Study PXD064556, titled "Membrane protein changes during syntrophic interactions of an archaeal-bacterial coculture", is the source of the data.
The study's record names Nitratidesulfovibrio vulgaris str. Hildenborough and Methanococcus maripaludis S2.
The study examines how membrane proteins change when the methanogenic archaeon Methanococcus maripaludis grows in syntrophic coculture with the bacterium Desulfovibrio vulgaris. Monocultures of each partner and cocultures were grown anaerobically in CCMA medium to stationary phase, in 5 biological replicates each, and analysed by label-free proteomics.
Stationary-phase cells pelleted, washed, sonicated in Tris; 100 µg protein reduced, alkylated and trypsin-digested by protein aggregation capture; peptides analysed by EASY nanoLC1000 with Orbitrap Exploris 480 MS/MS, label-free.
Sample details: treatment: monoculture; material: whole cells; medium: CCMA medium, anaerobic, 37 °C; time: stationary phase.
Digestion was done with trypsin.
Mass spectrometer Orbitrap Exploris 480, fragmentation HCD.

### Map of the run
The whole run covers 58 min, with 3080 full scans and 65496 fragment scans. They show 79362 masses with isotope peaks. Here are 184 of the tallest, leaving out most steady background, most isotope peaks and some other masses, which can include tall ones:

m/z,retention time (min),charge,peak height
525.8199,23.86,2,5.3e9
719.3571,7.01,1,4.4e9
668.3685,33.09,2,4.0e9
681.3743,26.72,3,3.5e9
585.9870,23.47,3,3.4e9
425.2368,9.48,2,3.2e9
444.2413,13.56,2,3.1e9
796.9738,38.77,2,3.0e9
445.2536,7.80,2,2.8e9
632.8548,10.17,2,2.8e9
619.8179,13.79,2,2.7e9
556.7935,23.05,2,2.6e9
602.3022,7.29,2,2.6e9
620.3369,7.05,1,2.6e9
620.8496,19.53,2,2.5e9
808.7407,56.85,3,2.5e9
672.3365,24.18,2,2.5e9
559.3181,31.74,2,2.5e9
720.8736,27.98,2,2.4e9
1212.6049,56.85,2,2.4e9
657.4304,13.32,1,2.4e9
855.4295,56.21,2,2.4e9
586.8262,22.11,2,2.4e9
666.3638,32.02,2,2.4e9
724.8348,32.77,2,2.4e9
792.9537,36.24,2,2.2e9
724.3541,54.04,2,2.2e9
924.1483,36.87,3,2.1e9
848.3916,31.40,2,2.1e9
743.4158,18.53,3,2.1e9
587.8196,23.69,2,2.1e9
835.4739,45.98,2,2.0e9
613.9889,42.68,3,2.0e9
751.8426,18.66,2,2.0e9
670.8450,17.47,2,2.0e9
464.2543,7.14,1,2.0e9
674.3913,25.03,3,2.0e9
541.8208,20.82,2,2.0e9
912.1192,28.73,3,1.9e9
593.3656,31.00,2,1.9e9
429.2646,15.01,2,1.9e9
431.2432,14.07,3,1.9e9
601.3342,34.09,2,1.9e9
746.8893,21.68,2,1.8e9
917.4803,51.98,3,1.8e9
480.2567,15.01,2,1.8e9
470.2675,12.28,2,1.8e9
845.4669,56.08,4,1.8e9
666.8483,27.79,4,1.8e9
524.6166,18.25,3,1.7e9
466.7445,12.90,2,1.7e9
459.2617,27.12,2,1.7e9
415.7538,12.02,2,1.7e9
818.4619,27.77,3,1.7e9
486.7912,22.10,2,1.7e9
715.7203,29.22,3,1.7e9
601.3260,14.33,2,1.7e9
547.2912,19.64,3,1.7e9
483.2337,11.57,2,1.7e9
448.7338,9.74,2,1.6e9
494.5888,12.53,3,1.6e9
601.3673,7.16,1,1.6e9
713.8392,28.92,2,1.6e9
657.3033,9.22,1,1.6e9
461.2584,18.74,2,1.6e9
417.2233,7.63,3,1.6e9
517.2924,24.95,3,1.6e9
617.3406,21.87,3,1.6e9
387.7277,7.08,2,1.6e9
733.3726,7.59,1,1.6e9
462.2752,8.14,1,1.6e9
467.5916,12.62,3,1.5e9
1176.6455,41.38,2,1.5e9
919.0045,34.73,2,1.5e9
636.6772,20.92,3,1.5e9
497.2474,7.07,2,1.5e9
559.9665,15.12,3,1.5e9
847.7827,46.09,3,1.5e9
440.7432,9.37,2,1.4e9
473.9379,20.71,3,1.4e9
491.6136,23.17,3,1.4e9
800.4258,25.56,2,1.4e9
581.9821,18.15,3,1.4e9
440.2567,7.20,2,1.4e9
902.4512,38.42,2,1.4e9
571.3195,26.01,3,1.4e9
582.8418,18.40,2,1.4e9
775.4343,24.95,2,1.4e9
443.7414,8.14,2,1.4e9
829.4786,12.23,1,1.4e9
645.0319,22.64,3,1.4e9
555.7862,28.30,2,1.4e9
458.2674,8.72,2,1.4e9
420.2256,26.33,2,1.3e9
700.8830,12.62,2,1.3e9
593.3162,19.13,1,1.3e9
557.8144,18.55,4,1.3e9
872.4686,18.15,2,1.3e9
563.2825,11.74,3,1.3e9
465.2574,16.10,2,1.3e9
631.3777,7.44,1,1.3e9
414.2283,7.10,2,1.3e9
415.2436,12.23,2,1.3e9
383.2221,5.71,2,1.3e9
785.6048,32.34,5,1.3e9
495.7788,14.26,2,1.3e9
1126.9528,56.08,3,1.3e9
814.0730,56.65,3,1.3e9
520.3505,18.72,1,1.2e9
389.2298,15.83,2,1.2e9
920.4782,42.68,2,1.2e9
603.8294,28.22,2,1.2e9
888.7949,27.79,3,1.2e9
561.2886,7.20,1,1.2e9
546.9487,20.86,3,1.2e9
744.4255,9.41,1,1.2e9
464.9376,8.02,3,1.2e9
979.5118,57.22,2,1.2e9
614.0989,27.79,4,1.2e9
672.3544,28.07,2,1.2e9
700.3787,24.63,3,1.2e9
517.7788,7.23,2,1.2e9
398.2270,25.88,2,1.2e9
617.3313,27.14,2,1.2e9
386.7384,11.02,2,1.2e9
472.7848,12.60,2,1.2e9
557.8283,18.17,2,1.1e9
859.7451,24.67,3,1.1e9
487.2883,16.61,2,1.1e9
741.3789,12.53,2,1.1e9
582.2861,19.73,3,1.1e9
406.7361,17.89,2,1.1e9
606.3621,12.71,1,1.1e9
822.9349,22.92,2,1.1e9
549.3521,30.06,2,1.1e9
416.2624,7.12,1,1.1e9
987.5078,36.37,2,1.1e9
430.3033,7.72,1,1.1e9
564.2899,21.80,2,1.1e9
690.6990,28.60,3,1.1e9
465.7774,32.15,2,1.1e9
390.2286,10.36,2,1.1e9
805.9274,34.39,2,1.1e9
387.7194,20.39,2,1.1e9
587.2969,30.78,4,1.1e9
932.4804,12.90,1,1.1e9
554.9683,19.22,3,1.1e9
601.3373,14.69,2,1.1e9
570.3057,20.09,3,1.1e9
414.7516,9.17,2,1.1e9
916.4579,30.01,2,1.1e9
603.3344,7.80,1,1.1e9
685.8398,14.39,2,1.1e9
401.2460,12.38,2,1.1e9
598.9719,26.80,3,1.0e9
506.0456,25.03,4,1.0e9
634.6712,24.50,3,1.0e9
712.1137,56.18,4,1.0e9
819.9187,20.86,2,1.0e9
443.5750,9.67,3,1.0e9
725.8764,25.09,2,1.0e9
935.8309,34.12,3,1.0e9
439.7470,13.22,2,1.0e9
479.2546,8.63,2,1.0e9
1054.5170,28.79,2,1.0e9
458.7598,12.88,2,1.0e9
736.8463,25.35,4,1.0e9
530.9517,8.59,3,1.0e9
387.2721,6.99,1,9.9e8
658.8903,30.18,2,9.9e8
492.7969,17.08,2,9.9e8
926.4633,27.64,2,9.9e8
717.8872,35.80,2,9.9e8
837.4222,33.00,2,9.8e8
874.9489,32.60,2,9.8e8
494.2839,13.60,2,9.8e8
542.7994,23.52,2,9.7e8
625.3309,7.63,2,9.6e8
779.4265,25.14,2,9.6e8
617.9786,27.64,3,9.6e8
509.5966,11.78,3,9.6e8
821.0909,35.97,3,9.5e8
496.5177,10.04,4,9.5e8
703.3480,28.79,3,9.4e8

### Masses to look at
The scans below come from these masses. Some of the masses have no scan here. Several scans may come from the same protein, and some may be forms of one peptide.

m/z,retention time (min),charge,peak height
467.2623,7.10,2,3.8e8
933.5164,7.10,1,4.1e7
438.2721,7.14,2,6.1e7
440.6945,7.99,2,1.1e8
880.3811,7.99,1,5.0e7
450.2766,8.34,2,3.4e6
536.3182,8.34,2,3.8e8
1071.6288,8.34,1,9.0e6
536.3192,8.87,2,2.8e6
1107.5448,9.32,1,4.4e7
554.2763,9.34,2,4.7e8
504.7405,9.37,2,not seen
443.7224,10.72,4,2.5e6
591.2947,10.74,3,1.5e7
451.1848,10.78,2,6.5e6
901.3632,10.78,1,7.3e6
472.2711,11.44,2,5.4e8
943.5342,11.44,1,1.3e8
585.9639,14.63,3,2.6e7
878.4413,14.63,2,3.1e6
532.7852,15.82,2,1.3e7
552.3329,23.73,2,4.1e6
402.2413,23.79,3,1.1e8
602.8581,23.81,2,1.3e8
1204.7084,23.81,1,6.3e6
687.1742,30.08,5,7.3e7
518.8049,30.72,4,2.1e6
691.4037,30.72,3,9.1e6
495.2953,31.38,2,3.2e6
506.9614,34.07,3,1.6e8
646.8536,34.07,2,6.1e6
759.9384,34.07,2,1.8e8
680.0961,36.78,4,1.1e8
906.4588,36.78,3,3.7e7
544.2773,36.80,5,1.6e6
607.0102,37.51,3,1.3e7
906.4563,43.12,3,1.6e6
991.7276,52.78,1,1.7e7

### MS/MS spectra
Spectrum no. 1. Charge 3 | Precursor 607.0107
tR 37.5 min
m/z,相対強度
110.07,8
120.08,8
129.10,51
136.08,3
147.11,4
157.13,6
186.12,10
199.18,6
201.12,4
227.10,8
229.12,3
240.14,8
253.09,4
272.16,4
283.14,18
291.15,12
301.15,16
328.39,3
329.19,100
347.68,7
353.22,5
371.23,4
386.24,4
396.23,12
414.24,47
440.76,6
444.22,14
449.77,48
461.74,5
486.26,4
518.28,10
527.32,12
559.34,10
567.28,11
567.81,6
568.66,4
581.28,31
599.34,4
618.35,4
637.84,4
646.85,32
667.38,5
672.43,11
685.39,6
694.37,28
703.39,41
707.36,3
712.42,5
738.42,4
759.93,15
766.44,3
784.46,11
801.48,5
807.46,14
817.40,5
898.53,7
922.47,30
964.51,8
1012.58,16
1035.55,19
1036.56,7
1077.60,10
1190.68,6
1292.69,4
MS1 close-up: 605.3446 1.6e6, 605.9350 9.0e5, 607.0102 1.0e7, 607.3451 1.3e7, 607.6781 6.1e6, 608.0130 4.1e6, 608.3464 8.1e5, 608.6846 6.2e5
Matched peaks:
329.19: y3
414.24: b4
703.39: y13²⁺
646.85: y12²⁺
581.28: y5
922.47: y8
694.37: y6
1035.55: y9
283.14: b3-H2O
1012.58: b10
301.15: b3
759.93: y14²⁺
444.22: y4
807.46: y7
396.23: b4-H2O
291.15: y5²⁺
527.32: b5
784.46: b8
186.12: int GK
518.28: y9²⁺
110.07: immonium H
347.68: y6²⁺
685.39: b7
440.76: b9-NH3²⁺
567.81: y10²⁺
667.38: b7-H2O
461.74: y8²⁺
371.23: int LGTV
618.35: y11²⁺
1292.69: y12
272.16: int LGT
253.09: int HD
386.24: a4
568.66: y16³⁺
637.84: y12-H2O²⁺
201.12: int TV
766.44: b8-H2O
229.12: int ID
Peptide call: DGKILGTVIDILHDPGR
Certainty: 99%
Source protein: Large ribosomal subunit protein uL2 (rpl2, Q6LX08)

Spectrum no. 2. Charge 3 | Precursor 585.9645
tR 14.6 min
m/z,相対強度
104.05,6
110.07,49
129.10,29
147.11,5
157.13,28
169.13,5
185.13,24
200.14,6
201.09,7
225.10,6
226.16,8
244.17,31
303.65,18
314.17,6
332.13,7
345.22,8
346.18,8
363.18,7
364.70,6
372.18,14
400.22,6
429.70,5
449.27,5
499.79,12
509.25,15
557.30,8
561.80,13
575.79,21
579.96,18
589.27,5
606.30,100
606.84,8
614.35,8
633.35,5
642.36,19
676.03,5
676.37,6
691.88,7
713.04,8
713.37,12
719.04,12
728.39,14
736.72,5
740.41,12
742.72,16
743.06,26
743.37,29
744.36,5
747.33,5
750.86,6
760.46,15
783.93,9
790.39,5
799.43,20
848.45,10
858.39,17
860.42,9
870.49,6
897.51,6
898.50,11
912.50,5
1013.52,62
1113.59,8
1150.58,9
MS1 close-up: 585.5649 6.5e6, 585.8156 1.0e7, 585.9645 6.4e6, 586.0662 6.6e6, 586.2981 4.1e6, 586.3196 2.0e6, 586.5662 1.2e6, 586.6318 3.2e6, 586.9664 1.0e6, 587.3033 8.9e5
Matched peaks:
606.30: y6
1013.52: b10
110.07: immonium H
575.79: b11²⁺
799.43: b8
579.96: parent-H2O³⁺
303.65: y6²⁺
858.39: y8
509.25: y5
372.18: y7²⁺
728.39: b7
898.50: b9
1150.58: b11
614.35: b6
346.18: y4
400.22: b8²⁺
750.86: y15²⁺
364.70: b7²⁺
104.05: immonium M
429.70: y8²⁺
589.27: y6-NH3
Peptide call: VRGVAMNAVDHPYGGGR
Certainty: 99%
Source protein: Large ribosomal subunit protein uL2 (rpl2, Q6LX08)
Further peaks fit a co-eluting peptide: IAEMAKESPVAVDTHSTVKTPK (4+), giving y1 147.11, b2 185.13, y2 244.17, b3 314.17, y3 345.22, y7 760.46, b8 860.42, y10 1113.59

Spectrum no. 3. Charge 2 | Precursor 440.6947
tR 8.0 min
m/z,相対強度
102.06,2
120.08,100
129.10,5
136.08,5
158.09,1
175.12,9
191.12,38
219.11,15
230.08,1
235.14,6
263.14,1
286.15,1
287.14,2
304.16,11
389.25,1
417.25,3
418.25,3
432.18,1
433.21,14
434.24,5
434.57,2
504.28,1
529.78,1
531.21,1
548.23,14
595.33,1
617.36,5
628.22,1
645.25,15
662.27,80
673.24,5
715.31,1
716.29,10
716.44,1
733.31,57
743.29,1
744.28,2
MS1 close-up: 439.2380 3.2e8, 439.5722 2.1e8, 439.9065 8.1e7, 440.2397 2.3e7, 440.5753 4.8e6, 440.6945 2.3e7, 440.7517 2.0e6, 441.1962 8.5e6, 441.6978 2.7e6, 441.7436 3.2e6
Matched peaks:
120.08: immonium F
662.27: y5
733.31: y6
191.12: a2
645.25: y5-NH3
219.11: b2
433.21: y3
548.23: y4
304.16: y2
716.29: y6-NH3
175.12: y1
102.06: immonium E
287.14: y2-NH3
158.09: y1-NH3
230.08: int ND
286.15: y2-H2O
531.21: y4-NH3
432.18: parent-NH3²⁺
715.31: y6-H2O
Peptide call: FANDEER
Certainty: 99%
Source protein: Large ribosomal subunit protein uL2 (rpl2, Q6LX08)

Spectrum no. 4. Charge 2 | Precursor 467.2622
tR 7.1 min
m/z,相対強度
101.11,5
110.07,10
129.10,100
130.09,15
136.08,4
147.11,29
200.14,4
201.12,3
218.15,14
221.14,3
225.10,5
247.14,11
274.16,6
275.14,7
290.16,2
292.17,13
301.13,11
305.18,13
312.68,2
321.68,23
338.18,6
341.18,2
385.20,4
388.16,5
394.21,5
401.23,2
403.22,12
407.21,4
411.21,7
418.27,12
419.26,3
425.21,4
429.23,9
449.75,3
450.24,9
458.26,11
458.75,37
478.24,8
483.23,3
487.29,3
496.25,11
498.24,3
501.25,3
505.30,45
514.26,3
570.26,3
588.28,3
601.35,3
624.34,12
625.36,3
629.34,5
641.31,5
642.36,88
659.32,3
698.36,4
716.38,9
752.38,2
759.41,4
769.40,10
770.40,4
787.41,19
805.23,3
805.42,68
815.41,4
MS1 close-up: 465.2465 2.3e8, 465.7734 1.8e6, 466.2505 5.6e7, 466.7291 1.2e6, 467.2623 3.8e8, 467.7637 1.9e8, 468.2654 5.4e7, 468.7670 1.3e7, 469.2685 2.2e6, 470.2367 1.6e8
Matched peaks:
129.10: y1-H2O
642.36: y6
805.42: y7
505.30: y5
458.75: parent-NH3²⁺
147.11: y1
321.68: y6²⁺
787.41: b7
130.09: y1-NH3
218.15: y2
305.18: y3
292.17: b2
418.27: y4
403.22: y7²⁺
624.34: y6-H2O
458.26: parent-H2O²⁺
301.13: int YH
769.40: b7-H2O
110.07: immonium H
429.23: b3
716.38: b6
275.14: b2-NH3
411.21: b3-H2O
274.16: b2-H2O
338.18: int HSL
394.21: b7²⁺
225.10: int HS
629.34: b5
388.16: int YHS
101.11: a1
136.08: immonium Y
425.21: int HSLS
200.14: y2-H2O
759.41: a7
698.36: b6-H2O
385.20: b7-H2O²⁺
601.35: a5
201.12: y2-NH3
498.24: b4-H2O
487.29: y5-H2O
501.25: int YHSL
401.23: a3
312.68: y6-H2O²⁺
Peptide call: KYHSLSAK
Certainty: 99%
Source protein: Large ribosomal subunit protein uL2 (rpl2, Q6LX08)

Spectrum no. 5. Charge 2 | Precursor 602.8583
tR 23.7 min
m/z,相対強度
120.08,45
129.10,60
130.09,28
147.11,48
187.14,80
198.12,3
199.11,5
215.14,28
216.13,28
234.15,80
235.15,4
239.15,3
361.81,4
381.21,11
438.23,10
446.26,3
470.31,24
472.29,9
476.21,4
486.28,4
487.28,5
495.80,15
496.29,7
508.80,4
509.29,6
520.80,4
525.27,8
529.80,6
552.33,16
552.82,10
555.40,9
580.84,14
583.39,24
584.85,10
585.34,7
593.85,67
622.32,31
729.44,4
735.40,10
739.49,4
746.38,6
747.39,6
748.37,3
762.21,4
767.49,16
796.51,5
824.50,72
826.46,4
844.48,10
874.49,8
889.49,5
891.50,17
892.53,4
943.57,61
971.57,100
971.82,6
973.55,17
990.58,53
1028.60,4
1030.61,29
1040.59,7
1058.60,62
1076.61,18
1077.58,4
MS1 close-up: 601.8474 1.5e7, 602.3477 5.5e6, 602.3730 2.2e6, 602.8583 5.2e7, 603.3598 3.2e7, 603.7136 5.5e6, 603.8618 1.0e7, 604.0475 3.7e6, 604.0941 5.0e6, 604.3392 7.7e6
Matched peaks:
971.57: b9
234.15: y2
187.14: a2
824.50: b8
593.85: parent-H2O²⁺
1058.60: b10
943.57: a9
129.10: y1-H2O
990.58: y9
147.11: y1
120.08: immonium F
622.32: y6
1030.61: a10
215.14: b2
130.09: y1-NH3
216.13: y2-H2O
583.39: b5
470.31: b4
973.55: y9-NH3
891.50: y8
552.33: y10²⁺
767.49: b7
495.80: y9²⁺
381.21: y3
438.23: y4
735.40: y7
555.40: a5
874.49: y8-NH3
525.27: y5
1040.59: b10-H2O
529.80: b10²⁺
796.51: a8
487.28: y9-NH3²⁺
486.28: b9²⁺
520.80: b10-H2O²⁺
476.21: int PSGFS
739.49: a7
446.26: y8²⁺
Peptide call: TIVRLPSGFSK
Certainty: 99%
Source protein: Large ribosomal subunit protein uL2 (rpl2, Q6LX08)

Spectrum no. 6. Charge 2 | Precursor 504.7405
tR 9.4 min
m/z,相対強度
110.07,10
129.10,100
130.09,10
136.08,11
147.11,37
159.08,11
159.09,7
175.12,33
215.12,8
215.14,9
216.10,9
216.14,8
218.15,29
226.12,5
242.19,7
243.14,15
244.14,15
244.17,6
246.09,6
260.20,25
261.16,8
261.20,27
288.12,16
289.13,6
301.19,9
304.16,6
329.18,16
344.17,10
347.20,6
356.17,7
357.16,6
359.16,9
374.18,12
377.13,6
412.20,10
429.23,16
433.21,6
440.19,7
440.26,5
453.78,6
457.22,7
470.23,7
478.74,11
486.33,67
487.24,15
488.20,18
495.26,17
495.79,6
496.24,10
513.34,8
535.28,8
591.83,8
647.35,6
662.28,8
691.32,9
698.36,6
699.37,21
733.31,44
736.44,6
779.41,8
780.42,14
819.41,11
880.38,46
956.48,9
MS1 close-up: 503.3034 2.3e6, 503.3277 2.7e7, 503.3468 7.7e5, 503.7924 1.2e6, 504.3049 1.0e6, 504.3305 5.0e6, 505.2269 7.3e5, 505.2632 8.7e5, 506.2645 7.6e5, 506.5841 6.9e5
Compared with scan 3, this peptide measures about 128.09 Da heavier. Shared peaks include that scan's y1, y2, y3, y5 and y6.
Matched peaks:
880.38: y7
733.31: y6
175.12: y1
662.28: y5
304.16: y2
433.21: y3
Peptide call: KFANDEER
Certainty: 99%
Source protein: Large ribosomal subunit protein uL2 (rpl2, Q6LX08)

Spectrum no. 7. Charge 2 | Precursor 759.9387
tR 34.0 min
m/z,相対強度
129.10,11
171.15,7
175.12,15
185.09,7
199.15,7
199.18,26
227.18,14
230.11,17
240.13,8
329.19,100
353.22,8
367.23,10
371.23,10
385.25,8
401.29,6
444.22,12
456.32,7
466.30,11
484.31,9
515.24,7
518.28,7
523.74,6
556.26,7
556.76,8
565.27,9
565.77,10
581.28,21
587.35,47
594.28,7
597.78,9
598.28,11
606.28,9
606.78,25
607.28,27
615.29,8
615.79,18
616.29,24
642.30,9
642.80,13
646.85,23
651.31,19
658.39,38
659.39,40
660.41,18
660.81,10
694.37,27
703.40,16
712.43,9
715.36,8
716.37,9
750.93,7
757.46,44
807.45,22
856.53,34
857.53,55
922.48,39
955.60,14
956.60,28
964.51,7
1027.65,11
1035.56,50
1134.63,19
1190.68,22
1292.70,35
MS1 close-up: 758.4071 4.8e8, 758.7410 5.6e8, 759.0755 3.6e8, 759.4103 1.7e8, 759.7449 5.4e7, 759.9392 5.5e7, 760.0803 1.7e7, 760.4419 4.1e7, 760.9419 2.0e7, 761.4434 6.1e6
Against scan 1, this peptide measures about 300.15 Da lighter. Recurring here: scan 1's y6, y7, y8, y9, y9²⁺, y12, y12²⁺ and y13²⁺. Shifted by that mass: that scan's b5 to 227.18 (b2 here), b7 to 385.25 (b4 here), b8 to 484.31 (b5 here), b10 to 712.43 (b7 here).
Matched peaks:
329.19: y3
1035.56: y9
922.48: y8
1292.70: y12
694.37: y6
199.18: a2
646.85: y12²⁺
1190.68: b11
807.45: y7
581.28: y5
1134.63: y10
703.40: y13²⁺
175.12: y1
227.18: b2
444.22: y4
466.30: b5-H2O
367.23: b4-H2O
371.23: int LGTV
712.43: b7
484.31: b5
385.25: b4
750.93: parent-H2O²⁺
456.32: a5
518.28: y9²⁺
Peptide call: ILGTVIDILHDPGR
Certainty: 99%
Source protein: Large ribosomal subunit protein uL2 (rpl2, Q6LX08)
Further peaks fit a co-eluting peptide: TQEKEVGDGTTTAVVVAGELLR (3+), giving b2 230.11, y3 401.29, y5 587.35, b5 616.29, y6 658.39, b6 715.36, y7 757.46, y8 856.53, y9 955.60

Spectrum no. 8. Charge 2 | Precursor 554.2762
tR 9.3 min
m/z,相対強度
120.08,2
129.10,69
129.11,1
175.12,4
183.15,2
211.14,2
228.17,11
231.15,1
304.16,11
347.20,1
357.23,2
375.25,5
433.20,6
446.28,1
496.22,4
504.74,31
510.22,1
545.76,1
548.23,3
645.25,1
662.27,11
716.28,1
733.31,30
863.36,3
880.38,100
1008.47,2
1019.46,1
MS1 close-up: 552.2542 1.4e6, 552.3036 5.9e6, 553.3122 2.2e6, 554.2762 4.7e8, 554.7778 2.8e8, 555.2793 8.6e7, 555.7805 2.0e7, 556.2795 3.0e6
Against scan 6, this peptide measures about 99.07 Da heavier. Recurring here: scan 6's y1, y2, y3, y5, y6 and y7.
Matched peaks:
880.38: y7
504.74: y8²⁺
733.31: y6
304.16: y2
228.17: b2
662.27: y5
433.20: y3
496.22: y8-NH3²⁺
175.12: y1
548.23: y4
863.36: y7-NH3
1008.47: y8
120.08: immonium F
211.14: b2-NH3
357.23: b3-H2O
545.76: parent-NH3²⁺
446.28: b4
716.28: y6-NH3
645.25: y5-NH3
129.11: immonium R
Peptide call: VKFANDEER
Certainty: 99%
Source protein: Large ribosomal subunit protein uL2 (rpl2, Q6LX08)

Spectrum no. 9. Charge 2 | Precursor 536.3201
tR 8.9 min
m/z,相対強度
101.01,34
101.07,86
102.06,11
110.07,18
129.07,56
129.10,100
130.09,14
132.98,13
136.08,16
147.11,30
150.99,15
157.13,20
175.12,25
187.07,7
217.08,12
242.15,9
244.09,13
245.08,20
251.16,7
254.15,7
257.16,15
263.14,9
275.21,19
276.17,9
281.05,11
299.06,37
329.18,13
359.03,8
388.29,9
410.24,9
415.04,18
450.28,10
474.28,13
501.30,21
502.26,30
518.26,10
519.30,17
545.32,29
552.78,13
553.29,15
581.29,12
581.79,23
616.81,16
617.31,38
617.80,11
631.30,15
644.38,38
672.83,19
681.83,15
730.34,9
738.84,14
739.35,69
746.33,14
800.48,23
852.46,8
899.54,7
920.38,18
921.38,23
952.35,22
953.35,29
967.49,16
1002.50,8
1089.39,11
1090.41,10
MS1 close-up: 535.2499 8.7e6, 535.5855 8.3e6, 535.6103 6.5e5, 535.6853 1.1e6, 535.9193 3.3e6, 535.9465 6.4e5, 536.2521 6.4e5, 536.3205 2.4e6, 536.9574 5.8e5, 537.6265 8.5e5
Matched peaks:
129.10: y1-H2O
644.38: y7
147.11: y1
545.32: y6
800.48: y9
130.09: y1-NH3
329.18: b4
474.28: y5
450.28: y10²⁺
410.24: b5-H2O
899.54: y10
254.15: b3-H2O
Peptide call: ATVGVVAGGGRK
Certainty: 90%
Source protein: Large ribosomal subunit protein uL2 (rpl2, Q6LX08)

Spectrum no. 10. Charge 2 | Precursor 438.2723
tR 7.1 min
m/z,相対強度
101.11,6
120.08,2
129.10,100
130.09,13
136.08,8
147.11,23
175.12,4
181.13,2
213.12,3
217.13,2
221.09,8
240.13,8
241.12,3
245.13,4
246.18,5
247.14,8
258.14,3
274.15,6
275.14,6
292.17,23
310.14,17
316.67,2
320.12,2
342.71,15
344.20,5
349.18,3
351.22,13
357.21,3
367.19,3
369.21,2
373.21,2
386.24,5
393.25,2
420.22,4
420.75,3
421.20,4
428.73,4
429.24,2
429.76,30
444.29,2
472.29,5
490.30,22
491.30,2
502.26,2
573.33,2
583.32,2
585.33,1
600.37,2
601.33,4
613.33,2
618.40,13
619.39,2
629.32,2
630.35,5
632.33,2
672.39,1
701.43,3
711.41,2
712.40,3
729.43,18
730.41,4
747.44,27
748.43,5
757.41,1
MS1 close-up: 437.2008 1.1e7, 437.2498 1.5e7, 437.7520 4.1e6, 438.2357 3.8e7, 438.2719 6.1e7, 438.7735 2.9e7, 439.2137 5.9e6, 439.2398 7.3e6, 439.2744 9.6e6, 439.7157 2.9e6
Matched peaks:
129.10: y1-H2O
429.76: parent-NH3²⁺
747.44: y6
147.11: y1
490.30: y4
729.43: b6
130.09: y1-NH3
618.40: y5
240.13: b2-H2O
101.11: a1
344.20: int PFV
246.18: y2
630.35: b5
386.24: b3
730.41: y6-NH3
712.40: b6-NH3
258.14: b2
241.12: b2-NH3
393.25: y3
711.41: b6-H2O
613.33: b5-NH3
120.08: immonium F
502.26: int EKPF
369.21: b3-NH3
Peptide call: KEKPFVK
Certainty: 99%
Source protein: Large ribosomal subunit protein uL2 (rpl2, Q6LX08)

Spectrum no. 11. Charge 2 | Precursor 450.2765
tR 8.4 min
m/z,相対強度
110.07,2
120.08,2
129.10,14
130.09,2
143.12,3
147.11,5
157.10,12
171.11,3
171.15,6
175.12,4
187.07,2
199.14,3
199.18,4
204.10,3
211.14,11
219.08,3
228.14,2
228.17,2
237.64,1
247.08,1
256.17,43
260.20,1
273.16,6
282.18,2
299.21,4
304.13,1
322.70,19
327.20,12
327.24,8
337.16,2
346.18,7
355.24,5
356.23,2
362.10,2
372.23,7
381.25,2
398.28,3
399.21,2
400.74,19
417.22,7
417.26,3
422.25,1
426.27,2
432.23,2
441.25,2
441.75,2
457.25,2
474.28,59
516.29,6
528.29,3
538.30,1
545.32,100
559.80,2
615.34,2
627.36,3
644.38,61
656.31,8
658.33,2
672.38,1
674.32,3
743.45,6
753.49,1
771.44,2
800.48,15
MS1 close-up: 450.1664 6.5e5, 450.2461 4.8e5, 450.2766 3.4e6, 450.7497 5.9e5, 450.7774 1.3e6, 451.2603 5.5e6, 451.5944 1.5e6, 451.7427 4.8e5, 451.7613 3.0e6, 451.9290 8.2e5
Relative to scan 9, this peptide measures about 172.09 Da lighter. Recurring here: that scan's y1, y5, y6, y7 and y9. Moved by the same mass: that scan's b4 to 157.10 (b2 here).
Matched peaks:
545.32: y6
644.38: y7
474.28: y5
256.17: b3
322.70: y7²⁺
400.74: y9²⁺
800.48: y9
129.10: a2
327.20: int GVVA
157.10: b2
327.24: a4
372.23: y8²⁺
171.15: int VV-CO
743.45: y8
273.16: y6²⁺
355.24: b4
147.11: y1
199.14: int VV
528.29: y6-NH3
398.28: a5
143.12: int VA-CO
171.11: int VA
627.36: y7-NH3
417.26: y4
426.27: b5
130.09: y1-NH3
457.25: y5-NH3
228.17: a3
228.14: int VAG
237.64: y5²⁺
Peptide call: VGVVAGGGRK
Certainty: 99%
Source protein: Large ribosomal subunit protein uL2 (rpl2, Q6LX08)

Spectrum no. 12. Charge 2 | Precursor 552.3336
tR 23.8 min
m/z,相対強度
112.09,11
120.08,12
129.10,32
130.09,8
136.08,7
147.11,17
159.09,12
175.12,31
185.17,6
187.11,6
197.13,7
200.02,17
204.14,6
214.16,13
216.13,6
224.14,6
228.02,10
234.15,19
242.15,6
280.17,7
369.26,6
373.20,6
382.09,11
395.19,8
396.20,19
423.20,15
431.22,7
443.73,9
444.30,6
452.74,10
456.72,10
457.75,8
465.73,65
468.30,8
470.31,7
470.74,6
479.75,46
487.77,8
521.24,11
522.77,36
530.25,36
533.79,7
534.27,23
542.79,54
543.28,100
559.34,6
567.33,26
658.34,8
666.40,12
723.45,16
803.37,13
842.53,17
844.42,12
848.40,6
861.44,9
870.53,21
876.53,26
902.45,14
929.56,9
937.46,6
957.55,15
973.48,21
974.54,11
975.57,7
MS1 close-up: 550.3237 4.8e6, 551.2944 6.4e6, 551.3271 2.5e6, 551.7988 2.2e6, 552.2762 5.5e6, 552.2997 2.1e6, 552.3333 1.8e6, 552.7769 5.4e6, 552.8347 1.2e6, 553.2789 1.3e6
Compared with scan 5, this peptide measures about 101.05 Da lighter. Recurring here: scan 5's y1 and y2. Shifted by that mass: scan 5's b4 to 369.26 (b3 here), b8 to 723.45 (b7 here), b9 to 870.53 (b8 here), b10 to 957.55 (b9 here).
Matched peaks:
129.10: y1-H2O
870.53: b8
234.15: y2
842.53: a8
147.11: y1
723.45: b7
957.55: b9
120.08: immonium F
112.09: immonium R-NH3
929.56: a9
130.09: y1-NH3
185.17: a2
216.13: y2-H2O
369.26: b3
Peptide call: IVRLPSGFSK
Certainty: 75%
Also possible: other, probability 25%
Source protein: Large ribosomal subunit protein uL2 (rpl2, Q6LX08), if the peptide is right

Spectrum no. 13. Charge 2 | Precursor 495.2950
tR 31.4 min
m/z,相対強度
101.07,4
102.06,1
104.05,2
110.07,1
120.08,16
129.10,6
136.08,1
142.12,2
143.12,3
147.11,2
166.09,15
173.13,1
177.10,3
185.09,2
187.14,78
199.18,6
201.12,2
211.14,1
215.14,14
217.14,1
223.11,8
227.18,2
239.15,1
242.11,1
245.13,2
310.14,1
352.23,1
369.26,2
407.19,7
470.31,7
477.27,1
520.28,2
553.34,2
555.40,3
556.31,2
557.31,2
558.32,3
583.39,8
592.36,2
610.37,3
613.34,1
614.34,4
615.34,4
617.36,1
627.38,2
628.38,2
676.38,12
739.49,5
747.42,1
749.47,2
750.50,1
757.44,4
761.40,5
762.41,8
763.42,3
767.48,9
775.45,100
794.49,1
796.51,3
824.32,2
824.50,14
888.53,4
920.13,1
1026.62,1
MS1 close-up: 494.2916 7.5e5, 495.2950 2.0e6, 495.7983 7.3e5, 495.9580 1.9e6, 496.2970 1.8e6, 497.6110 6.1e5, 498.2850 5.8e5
Relative to scan 5, this peptide measures about 215.13 Da lighter. Recurring here: that scan's b2, b4, b5, b7 and b8. Shifted by that mass: scan 5's y3 to 166.09 (y1 here), y4 to 223.11 (y2 here), y5 to 310.14 (y3 here), y6 to 407.19 (y4 here), y7 to 520.28 (y5 here).
Matched peaks:
775.45: y7
187.14: a2
120.08: immonium F
166.09: y1
215.14: b2
824.50: b8
676.38: y6
767.48: b7
223.11: y2
583.39: b5
470.31: b4
407.19: y4
739.49: a7
888.53: y8
757.44: y7-H2O
555.40: a5
796.51: a8
749.47: b7-H2O
369.26: int IVR
520.28: y5
185.09: int PS
310.14: y3
242.11: int PSG
Peptide call: TIVRLPSGF
Certainty: 99%
Source protein: Large ribosomal subunit protein uL2 (rpl2, Q6LX08)

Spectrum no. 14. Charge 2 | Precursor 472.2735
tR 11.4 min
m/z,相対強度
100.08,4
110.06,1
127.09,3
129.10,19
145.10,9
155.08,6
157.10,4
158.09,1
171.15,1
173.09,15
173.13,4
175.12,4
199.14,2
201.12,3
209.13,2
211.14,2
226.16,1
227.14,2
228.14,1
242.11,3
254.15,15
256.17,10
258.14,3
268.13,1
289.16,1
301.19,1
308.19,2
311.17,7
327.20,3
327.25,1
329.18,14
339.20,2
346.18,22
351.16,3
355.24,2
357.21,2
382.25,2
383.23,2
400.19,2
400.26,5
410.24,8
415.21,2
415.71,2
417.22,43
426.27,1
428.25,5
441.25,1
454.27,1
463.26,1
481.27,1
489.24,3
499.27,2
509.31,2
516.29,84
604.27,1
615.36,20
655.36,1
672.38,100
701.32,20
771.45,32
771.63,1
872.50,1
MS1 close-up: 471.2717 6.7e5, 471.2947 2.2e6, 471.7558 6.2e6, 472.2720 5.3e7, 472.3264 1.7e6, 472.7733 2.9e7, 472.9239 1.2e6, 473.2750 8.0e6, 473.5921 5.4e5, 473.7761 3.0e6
Compared with scan 9, the neutral mass is about 128.09 Da lighter. Shared peaks include scan 9's b4. Moved by the same mass: scan 9's y5 to 346.18 (y4 here), y6 to 417.22 (y5 here), y7 to 516.29 (y6 here), y9 to 672.38 (y8 here), y10 to 771.45 (y9 here).
Matched peaks:
672.38: y8
516.29: y6
417.22: y5
771.45: y9
346.18: y4
615.36: y7
129.10: int VG-CO
254.15: b3-H2O
173.09: b2
329.18: b4
256.17: int VGV
145.10: a2
410.24: b5-H2O
311.17: b4-H2O
155.08: b2-H2O
400.26: a5
428.25: b5
173.13: int TV-CO
175.12: y1
157.10: int VG
327.20: int GVVA
258.14: int TVG
201.12: int TV
400.19: y5-NH3
199.14: int VV
509.31: b6-H2O
355.24: int VGVV
499.27: y6-NH3
357.21: int TVGV
228.14: int VAG
463.26: parent-H2O²⁺
301.19: a4
289.16: y3
171.15: int VV-CO
655.36: y8-NH3
158.09: y1-NH3
872.50: y10
Peptide call: ATVGVVAGGGR
Certainty: 99%
Source protein: Large ribosomal subunit protein uL2 (rpl2, Q6LX08)

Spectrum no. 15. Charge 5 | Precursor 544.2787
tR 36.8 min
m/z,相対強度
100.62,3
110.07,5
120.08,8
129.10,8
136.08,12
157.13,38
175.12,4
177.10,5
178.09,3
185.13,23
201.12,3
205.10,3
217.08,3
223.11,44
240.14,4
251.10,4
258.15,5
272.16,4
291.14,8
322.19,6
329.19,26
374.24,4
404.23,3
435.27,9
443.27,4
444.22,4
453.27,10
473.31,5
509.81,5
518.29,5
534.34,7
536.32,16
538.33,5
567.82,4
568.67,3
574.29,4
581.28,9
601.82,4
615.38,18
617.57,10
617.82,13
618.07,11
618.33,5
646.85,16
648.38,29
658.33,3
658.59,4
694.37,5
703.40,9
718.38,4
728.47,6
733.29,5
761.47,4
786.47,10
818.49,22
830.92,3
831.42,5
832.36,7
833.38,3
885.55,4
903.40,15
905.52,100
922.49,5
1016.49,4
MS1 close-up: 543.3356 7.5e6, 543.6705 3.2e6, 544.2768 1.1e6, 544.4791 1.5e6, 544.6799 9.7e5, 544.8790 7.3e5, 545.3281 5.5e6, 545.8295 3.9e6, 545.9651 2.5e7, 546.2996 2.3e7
Against scan 1, the neutral mass is about 898.35 Da heavier. The peaks in common include scan 1's y5²⁺, y6, y8, y9²⁺, y10²⁺, y12²⁺, y13²⁺ and y16³⁺.
Matched peaks:
223.11: a2
329.19: y3
646.85: y12²⁺
136.08: immonium Y
703.40: y13²⁺
581.28: y5
291.14: y5²⁺
518.29: y9²⁺
110.07: immonium H
694.37: y6
258.15: int GTV
922.49: y8
175.12: y1
251.10: b2
444.22: y4
272.16: int LGT
240.14: int GTV-H2O
567.82: y10²⁺
833.38: b15-NH3²⁺
404.23: y7²⁺
568.67: y16³⁺
Peptide call: SYDEM[Oxidation]EKDGKILGTVIDILHDPGR
Certainty: 99%
Source protein: Large ribosomal subunit protein uL2 (rpl2, Q6LX08)
Further peaks fit a co-eluting peptide: GFDHFEVALAAVVQK (3+), giving b2 205.10, y3 374.24, y4 473.31, y6 615.38, y7 728.47, b6 733.29, b7 832.36, b8 903.40, b9 1016.49

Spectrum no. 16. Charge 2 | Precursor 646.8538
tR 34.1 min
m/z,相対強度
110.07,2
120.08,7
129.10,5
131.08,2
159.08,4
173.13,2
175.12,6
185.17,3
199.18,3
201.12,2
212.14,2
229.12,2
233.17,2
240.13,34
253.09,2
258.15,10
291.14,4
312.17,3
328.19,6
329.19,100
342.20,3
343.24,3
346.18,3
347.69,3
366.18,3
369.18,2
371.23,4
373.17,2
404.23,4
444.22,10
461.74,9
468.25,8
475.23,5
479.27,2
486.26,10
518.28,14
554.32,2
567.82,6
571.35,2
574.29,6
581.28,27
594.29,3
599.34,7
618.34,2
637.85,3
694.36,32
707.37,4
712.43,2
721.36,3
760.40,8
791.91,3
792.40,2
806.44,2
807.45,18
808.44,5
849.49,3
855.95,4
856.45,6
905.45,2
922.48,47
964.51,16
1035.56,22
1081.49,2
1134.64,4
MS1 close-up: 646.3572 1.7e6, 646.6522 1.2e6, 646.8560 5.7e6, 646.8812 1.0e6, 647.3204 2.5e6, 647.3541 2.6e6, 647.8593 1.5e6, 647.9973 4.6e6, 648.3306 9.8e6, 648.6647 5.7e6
Compared with scan 7, the neutral mass is about 226.17 Da lighter. The two peak together, so the shorter may have broken off the longer in the ion source. Recurring here: scan 7's y4, y5, y6, y7, y8, y9, y9²⁺ and y10. Moved by the same mass: scan 7's b4 to 159.08 (b2 here), b5 to 258.15 (b3 here), b7 to 486.26 (b5 here), b11 to 964.51 (b9 here).
Matched peaks:
329.19: y3
922.48: y8
240.13: b3-H2O
694.36: y6
581.28: y5
1035.56: y9
807.45: y7
964.51: b9
518.28: y9²⁺
486.26: b5
444.22: y4
258.15: b3
461.74: y8²⁺
468.25: b5-H2O
599.34: b6
175.12: y1
328.19: int VID
567.82: y10²⁺
404.23: y7²⁺
159.08: b2
1134.64: y10
371.23: b4
347.69: y6²⁺
366.18: int LHD
343.24: a4
312.17: y3-NH3
342.20: int IDI
637.85: parent-H2O²⁺
849.49: b8
905.45: y8-NH3
201.12: int TV
253.09: int HD
229.12: int ID
110.07: immonium H
571.35: a6
131.08: a2
479.27: int DILH
712.43: b7
173.13: int TV-CO
618.34: y11²⁺
Peptide call: GTVIDILHDPGR
Certainty: 99%
Source protein: Large ribosomal subunit protein uL2 (rpl2, Q6LX08)

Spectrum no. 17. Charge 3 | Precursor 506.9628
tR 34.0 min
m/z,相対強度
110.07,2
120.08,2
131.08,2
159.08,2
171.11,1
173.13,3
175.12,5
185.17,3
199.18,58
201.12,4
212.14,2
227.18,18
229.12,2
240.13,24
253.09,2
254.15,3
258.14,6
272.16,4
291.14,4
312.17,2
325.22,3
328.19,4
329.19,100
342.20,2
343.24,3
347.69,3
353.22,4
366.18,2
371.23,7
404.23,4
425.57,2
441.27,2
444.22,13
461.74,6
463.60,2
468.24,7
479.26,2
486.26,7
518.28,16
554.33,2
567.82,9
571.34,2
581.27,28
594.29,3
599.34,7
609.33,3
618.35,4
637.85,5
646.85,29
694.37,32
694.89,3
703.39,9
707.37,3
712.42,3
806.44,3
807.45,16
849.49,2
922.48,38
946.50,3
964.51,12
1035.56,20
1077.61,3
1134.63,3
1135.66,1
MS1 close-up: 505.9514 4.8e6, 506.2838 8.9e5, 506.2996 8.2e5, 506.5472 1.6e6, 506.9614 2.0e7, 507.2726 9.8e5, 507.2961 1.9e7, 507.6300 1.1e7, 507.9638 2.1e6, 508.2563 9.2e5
The same neutral mass as scan 7, in a different charge state and at about the same time. Shared peaks include that scan's y6, y7, y8, y9, y9²⁺, y10, y12²⁺ and y13²⁺.
Matched peaks:
329.19: y3
199.18: a2
922.48: y8
694.37: y6
646.85: y12²⁺
581.27: y5
240.13: int GTV-H2O
1035.56: y9
227.18: b2
518.28: y9²⁺
807.45: y7
444.22: y4
567.82: y10²⁺
703.39: y13²⁺
371.23: int LGTV
461.74: y8²⁺
258.14: int GTV
637.85: y12-H2O²⁺
175.12: y1
328.19: int VID
618.35: y11²⁺
291.14: y5²⁺
272.16: int LGT
201.12: int TV
404.23: y7²⁺
254.15: int LGT-H2O
1134.63: y10
712.42: b7
173.13: int TV-CO
609.33: y11-H2O²⁺
347.69: y6²⁺
312.17: y3-NH3
159.08: int GT
342.20: int IDI
110.07: immonium H
366.18: int LHD
479.26: int DILH
131.08: int GT-CO
253.09: int HD
229.12: int ID
441.27: int VIDI
171.11: int LG
Peptide call: ILGTVIDILHDPGR
Certainty: 99%
Source protein: Large ribosomal subunit protein uL2 (rpl2, Q6LX08)

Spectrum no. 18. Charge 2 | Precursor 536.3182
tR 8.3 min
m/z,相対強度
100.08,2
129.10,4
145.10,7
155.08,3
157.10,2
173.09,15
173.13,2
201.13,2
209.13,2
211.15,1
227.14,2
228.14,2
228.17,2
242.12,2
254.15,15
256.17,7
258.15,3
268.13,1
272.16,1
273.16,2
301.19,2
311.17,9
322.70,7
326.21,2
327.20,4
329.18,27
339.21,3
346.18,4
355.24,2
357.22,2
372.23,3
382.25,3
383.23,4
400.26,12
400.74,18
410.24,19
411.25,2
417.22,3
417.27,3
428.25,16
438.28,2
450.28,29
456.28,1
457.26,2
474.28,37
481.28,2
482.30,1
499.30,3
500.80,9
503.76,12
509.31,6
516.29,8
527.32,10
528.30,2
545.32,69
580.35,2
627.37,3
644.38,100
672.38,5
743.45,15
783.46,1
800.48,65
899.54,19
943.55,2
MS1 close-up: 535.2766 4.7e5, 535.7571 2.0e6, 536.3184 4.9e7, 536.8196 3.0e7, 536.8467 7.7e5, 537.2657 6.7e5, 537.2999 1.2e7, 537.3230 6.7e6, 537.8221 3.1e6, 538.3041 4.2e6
Same precursor as scan 9. Shared peaks include that scan's b4, y5, y6, y7, y9, y10 and y10²⁺.
Matched peaks:
644.38: y7
545.32: y6
800.48: y9
474.28: y5
450.28: y10²⁺
329.18: b4
899.54: y10
410.24: b5-H2O
400.74: y9²⁺
428.25: b5
743.45: y8
254.15: b3-H2O
173.09: b2
400.26: a5
527.32: b6
500.80: y11²⁺
311.17: b4-H2O
145.10: a2
256.17: int VGV
322.70: y7²⁺
509.31: b6-H2O
129.10: y1-H2O
327.20: int GVVA
258.15: int TVG
155.08: b2-H2O
372.23: y8²⁺
301.19: a4
173.13: int TV-CO
201.13: int TV
157.10: int VG
228.14: int VAG
273.16: y6²⁺
272.16: b3
Peptide call: ATVGVVAGGGRK
Certainty: 99%
Source protein: Large ribosomal subunit protein uL2 (rpl2, Q6LX08)

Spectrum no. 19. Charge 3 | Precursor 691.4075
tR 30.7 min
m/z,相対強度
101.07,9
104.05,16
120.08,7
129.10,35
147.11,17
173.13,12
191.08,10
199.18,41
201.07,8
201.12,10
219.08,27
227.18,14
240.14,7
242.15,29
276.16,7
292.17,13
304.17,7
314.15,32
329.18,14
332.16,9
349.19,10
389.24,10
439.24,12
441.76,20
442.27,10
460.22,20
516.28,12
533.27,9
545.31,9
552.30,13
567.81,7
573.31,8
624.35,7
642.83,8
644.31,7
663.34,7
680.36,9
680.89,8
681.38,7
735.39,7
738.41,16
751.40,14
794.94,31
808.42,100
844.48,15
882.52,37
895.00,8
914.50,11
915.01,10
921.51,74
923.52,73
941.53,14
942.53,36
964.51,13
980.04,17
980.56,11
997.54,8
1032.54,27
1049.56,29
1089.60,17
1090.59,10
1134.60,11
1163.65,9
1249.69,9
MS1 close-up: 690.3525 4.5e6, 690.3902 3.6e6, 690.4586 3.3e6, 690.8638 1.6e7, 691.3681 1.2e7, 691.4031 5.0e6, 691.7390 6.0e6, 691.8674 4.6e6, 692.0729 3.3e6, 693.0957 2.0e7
Compared with scan 17, this peptide measures about 553.33 Da heavier. Shared peaks include that scan's b2. Shifted by that mass, divided by the ion's charge: scan 17's y3 to 882.52 (y9 here), y4 to 997.54 (y10 here), y5 to 1134.60 (y11 here), y5²⁺ to 567.81 (y11²⁺ here), y6²⁺ to 624.35 (y12²⁺ here).
Matched peaks:
923.52: y18²⁺
199.18: a2
882.52: y9
129.10: y1-H2O
794.94: y15²⁺
441.76: y9²⁺
980.04: y19²⁺
147.11: y1
738.41: y14²⁺
844.48: y16²⁺
227.18: b2
1134.60: y11
914.50: y18-H2O²⁺
915.01: y18-NH3²⁺
201.12: y2-NH3
680.89: y13²⁺
997.54: y10
895.00: y17²⁺
567.81: y11²⁺
624.35: y12²⁺
Peptide call: ILGTVIDILHDPGRSAPVAK
Certainty: 90%
Source protein: Large ribosomal subunit protein uL2 (rpl2, Q6LX08)
Further peaks fit a co-eluting peptide: MSIQLGAQYLEK (2+), giving b2 219.08, y2 276.16, b3 332.16, y3 389.24, b4 460.22, y4 552.30, b5 573.31, y5 680.36, y6 751.40, y7 808.42, y8 921.51, y9 1049.56

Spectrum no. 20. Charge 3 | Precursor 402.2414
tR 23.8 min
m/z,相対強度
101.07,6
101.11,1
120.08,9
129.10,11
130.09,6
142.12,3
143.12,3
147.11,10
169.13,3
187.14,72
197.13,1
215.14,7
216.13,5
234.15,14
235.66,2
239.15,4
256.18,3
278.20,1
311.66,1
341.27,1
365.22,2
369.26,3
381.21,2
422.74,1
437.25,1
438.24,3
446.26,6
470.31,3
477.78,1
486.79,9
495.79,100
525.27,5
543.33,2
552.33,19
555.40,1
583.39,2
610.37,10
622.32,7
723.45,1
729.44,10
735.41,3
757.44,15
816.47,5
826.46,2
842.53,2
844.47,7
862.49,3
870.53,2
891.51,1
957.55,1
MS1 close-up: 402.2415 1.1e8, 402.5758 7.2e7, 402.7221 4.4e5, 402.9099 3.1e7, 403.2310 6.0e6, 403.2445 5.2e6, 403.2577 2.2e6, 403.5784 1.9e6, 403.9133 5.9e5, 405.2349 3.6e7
The same neutral mass as scan 5, in a different charge state and at about the same time. Recurring here: scan 5's y4, y5, y6, y7, y8, y8²⁺, y9²⁺ and y10²⁺.
Matched peaks:
495.79: y9²⁺
187.14: a2
552.33: y10²⁺
234.15: y2
129.10: y1-H2O
147.11: y1
486.79: y9-H2O²⁺
120.08: immonium F
215.14: b2
622.32: y6
130.09: y1-NH3
446.26: y8²⁺
525.27: y5
216.13: y2-H2O
369.26: int IVR
735.41: y7
438.24: y4
470.31: b4
256.18: int VR
235.66: b4²⁺
543.33: y10-H2O²⁺
381.21: y3
583.39: b5
477.78: b9-NH3²⁺
311.66: y6²⁺
891.51: y8
197.13: b2-H2O
437.25: y8-H2O²⁺
555.40: a5
101.11: immonium K
Peptide call: TIVRLPSGFSK
Certainty: 99%
Source protein: Large ribosomal subunit protein uL2 (rpl2, Q6LX08)

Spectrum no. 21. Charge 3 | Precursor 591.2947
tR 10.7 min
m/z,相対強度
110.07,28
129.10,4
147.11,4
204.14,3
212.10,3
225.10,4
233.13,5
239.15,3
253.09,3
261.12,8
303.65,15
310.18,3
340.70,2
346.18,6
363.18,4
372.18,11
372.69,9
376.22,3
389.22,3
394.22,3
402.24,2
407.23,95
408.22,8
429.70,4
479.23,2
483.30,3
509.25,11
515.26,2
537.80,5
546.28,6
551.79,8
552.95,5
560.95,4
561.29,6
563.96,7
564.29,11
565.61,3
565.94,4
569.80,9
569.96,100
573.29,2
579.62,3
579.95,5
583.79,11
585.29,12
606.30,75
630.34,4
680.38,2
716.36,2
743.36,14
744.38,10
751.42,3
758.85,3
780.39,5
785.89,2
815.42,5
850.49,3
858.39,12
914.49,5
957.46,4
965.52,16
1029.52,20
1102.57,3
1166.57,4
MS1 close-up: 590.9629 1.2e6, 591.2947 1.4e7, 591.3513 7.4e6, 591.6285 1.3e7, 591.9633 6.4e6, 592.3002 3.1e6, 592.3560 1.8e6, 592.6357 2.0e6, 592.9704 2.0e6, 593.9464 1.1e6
Relative to scan 2, the neutral mass is about 15.99 Da heavier. Recurring here: scan 2's y4, y5, y6, y6²⁺, y7²⁺, y8 and y8²⁺. Shifted by that mass, divided by the ion's charge: that scan's b6 to 630.34, b7 to 744.38, b7²⁺ to 372.69, b8 to 815.42, b8²⁺ to 408.22.
Matched peaks:
569.96: parent-CH4SO³⁺
606.30: y6
110.07: immonium H
1029.52: b10
965.52: b10-CH4SO
303.65: y6²⁺
743.36: y7
585.29: parent-H2O³⁺
858.39: y8
372.18: y7²⁺
509.25: y5
583.79: b11²⁺
744.38: b7
372.69: b7²⁺
408.22: b8²⁺
261.12: int PY
346.18: y4
233.13: int PY-CO
815.42: b8
914.49: b9
225.10: int DH-CO
957.46: y9
1166.57: b11
429.70: y8²⁺
630.34: b6
751.42: b8-CH4SO
850.49: b9-CH4SO
1102.57: b11-CH4SO
253.09: int DH
758.85: y15²⁺
239.15: b2-NH3
483.30: b5
479.23: y9²⁺
680.38: b7-CH4SO
515.26: b10²⁺
Peptide call: VRGVAM[Oxidation]NAVDHPYGGGR
Certainty: 99%
Source protein: Large ribosomal subunit protein uL2 (rpl2, Q6LX08)

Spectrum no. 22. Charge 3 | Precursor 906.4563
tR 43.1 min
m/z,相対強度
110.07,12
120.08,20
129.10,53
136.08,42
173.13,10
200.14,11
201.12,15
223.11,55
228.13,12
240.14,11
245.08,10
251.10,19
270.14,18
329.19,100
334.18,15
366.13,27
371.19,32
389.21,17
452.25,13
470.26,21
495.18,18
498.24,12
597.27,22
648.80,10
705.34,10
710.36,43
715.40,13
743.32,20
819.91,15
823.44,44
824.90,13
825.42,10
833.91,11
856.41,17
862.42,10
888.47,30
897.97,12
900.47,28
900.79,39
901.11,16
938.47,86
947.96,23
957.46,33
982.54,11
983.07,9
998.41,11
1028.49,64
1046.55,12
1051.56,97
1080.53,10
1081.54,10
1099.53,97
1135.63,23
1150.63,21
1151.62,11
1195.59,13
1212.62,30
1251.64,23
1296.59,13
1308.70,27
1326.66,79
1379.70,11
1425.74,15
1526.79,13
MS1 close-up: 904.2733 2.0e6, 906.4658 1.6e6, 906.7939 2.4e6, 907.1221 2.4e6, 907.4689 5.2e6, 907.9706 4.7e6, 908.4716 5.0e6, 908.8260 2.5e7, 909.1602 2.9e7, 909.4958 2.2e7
Matched peaks:
329.19: y3
1051.56: y9
938.47: y8
223.11: a2
823.44: y7
710.36: y6
136.08: immonium Y
900.79: parent-NH3³⁺
366.13: b3
1308.70: y12
947.96: b17²⁺
597.27: y5
1150.63: y10
251.10: b2
495.18: b4
201.12: int TV
1296.59: b11
824.90: b15-H2O²⁺
110.07: immonium H
833.91: b15²⁺
245.08: int DE
173.13: int TV-CO
648.80: b11²⁺
705.34: b12²⁺
Peptide call: SYDEMEKDGKILGTVIDILH[Oxidation]DPGR
Certainty: 70%
Also possible: other, probability 30%
Source protein: Large ribosomal subunit protein uL2 (rpl2, Q6LX08), if the peptide is right

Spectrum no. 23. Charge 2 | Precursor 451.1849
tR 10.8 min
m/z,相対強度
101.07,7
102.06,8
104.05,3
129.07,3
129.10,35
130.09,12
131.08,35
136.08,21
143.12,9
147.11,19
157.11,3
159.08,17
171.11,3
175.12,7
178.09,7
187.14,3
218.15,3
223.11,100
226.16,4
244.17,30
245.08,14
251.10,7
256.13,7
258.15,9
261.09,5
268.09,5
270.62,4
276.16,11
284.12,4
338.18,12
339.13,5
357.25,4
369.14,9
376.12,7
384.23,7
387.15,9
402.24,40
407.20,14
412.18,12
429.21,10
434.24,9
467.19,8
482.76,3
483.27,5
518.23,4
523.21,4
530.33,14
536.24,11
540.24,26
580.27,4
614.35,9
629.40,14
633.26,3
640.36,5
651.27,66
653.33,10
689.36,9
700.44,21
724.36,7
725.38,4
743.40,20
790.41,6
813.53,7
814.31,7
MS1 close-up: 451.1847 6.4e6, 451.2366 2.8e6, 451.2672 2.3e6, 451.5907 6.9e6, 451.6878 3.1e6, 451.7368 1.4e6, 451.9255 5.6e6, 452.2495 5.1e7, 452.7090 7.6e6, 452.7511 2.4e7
Matched peaks:
223.11: a2
651.27: y5
129.10: y1-H2O
136.08: immonium Y
147.11: y1
407.20: y3
130.09: y1-NH3
276.16: y2
536.24: y4
258.15: y2-H2O
102.06: immonium E
251.10: b2
376.12: int DEM
518.23: y4-H2O
104.05: immonium M
633.26: y5-H2O
Peptide call: SYDEMEK
Certainty: 99%
Source protein: Large ribosomal subunit protein uL2 (rpl2, Q6LX08)

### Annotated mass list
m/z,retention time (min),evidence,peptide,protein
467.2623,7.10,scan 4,KYHSLSAK,rpl2
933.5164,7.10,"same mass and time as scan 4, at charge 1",KYHSLSAK,rpl2
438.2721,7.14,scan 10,KEKPFVK,rpl2
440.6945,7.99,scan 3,FANDEER,rpl2
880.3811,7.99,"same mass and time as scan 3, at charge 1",FANDEER,rpl2
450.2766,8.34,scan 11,VGVVAGGGRK,rpl2
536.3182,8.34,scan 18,ATVGVVAGGGRK,rpl2
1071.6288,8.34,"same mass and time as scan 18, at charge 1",ATVGVVAGGGRK,rpl2
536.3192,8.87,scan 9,ATVGVVAGGGRK,rpl2
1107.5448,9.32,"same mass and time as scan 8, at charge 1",VKFANDEER,rpl2
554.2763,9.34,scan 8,VKFANDEER,rpl2
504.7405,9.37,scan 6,KFANDEER,rpl2
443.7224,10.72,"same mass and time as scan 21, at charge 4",VRGVAM[Oxidation]NAVDHPYGGGR,rpl2
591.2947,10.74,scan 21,VRGVAM[Oxidation]NAVDHPYGGGR,rpl2
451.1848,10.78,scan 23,SYDEMEK,rpl2
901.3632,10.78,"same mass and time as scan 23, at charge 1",SYDEMEK,rpl2
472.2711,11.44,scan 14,ATVGVVAGGGR,rpl2
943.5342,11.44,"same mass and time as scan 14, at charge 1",ATVGVVAGGGR,rpl2
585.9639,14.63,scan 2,VRGVAMNAVDHPYGGGR,rpl2
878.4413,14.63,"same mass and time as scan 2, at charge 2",VRGVAMNAVDHPYGGGR,rpl2
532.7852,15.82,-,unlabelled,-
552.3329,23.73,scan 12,IVRLPSGFSK (uncertain),"rpl2, if the peptide is right"
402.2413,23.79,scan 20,TIVRLPSGFSK,rpl2
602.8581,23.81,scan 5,TIVRLPSGFSK,rpl2
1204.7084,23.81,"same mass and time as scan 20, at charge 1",TIVRLPSGFSK,rpl2
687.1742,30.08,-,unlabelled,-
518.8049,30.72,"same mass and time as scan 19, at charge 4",ILGTVIDILHDPGRSAPVAK,rpl2
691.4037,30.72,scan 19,ILGTVIDILHDPGRSAPVAK,rpl2
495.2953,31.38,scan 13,TIVRLPSGF,rpl2
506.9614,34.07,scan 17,ILGTVIDILHDPGR,rpl2
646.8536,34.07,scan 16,GTVIDILHDPGR,rpl2
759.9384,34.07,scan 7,ILGTVIDILHDPGR,rpl2
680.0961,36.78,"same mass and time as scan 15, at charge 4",SYDEM[Oxidation]EKDGKILGTVIDILHDPGR,rpl2
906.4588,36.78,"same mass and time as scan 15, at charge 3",SYDEM[Oxidation]EKDGKILGTVIDILHDPGR,rpl2
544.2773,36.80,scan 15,SYDEM[Oxidation]EKDGKILGTVIDILHDPGR,rpl2
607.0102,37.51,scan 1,DGKILGTVIDILHDPGR,rpl2
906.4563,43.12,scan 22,SYDEMEKDGKILGTVIDILH[Oxidation]DPGR (uncertain),"rpl2, if the peptide is right"
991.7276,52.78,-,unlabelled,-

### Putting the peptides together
- Scans 1, 2, 3, 4, 5, 6, 7, 8, 9, 10, 11, 13, 14, 15, 16, 17, 18, 19, 20, 21 and 23: 17 peptides of Large ribosomal subunit protein uL2 (rpl2, Q6LX08). These scans cover residues 32-70, 140-150, 158-175, 179-186 and 193-209 of its 240 residues. Scans 12 and 22 may belong here too.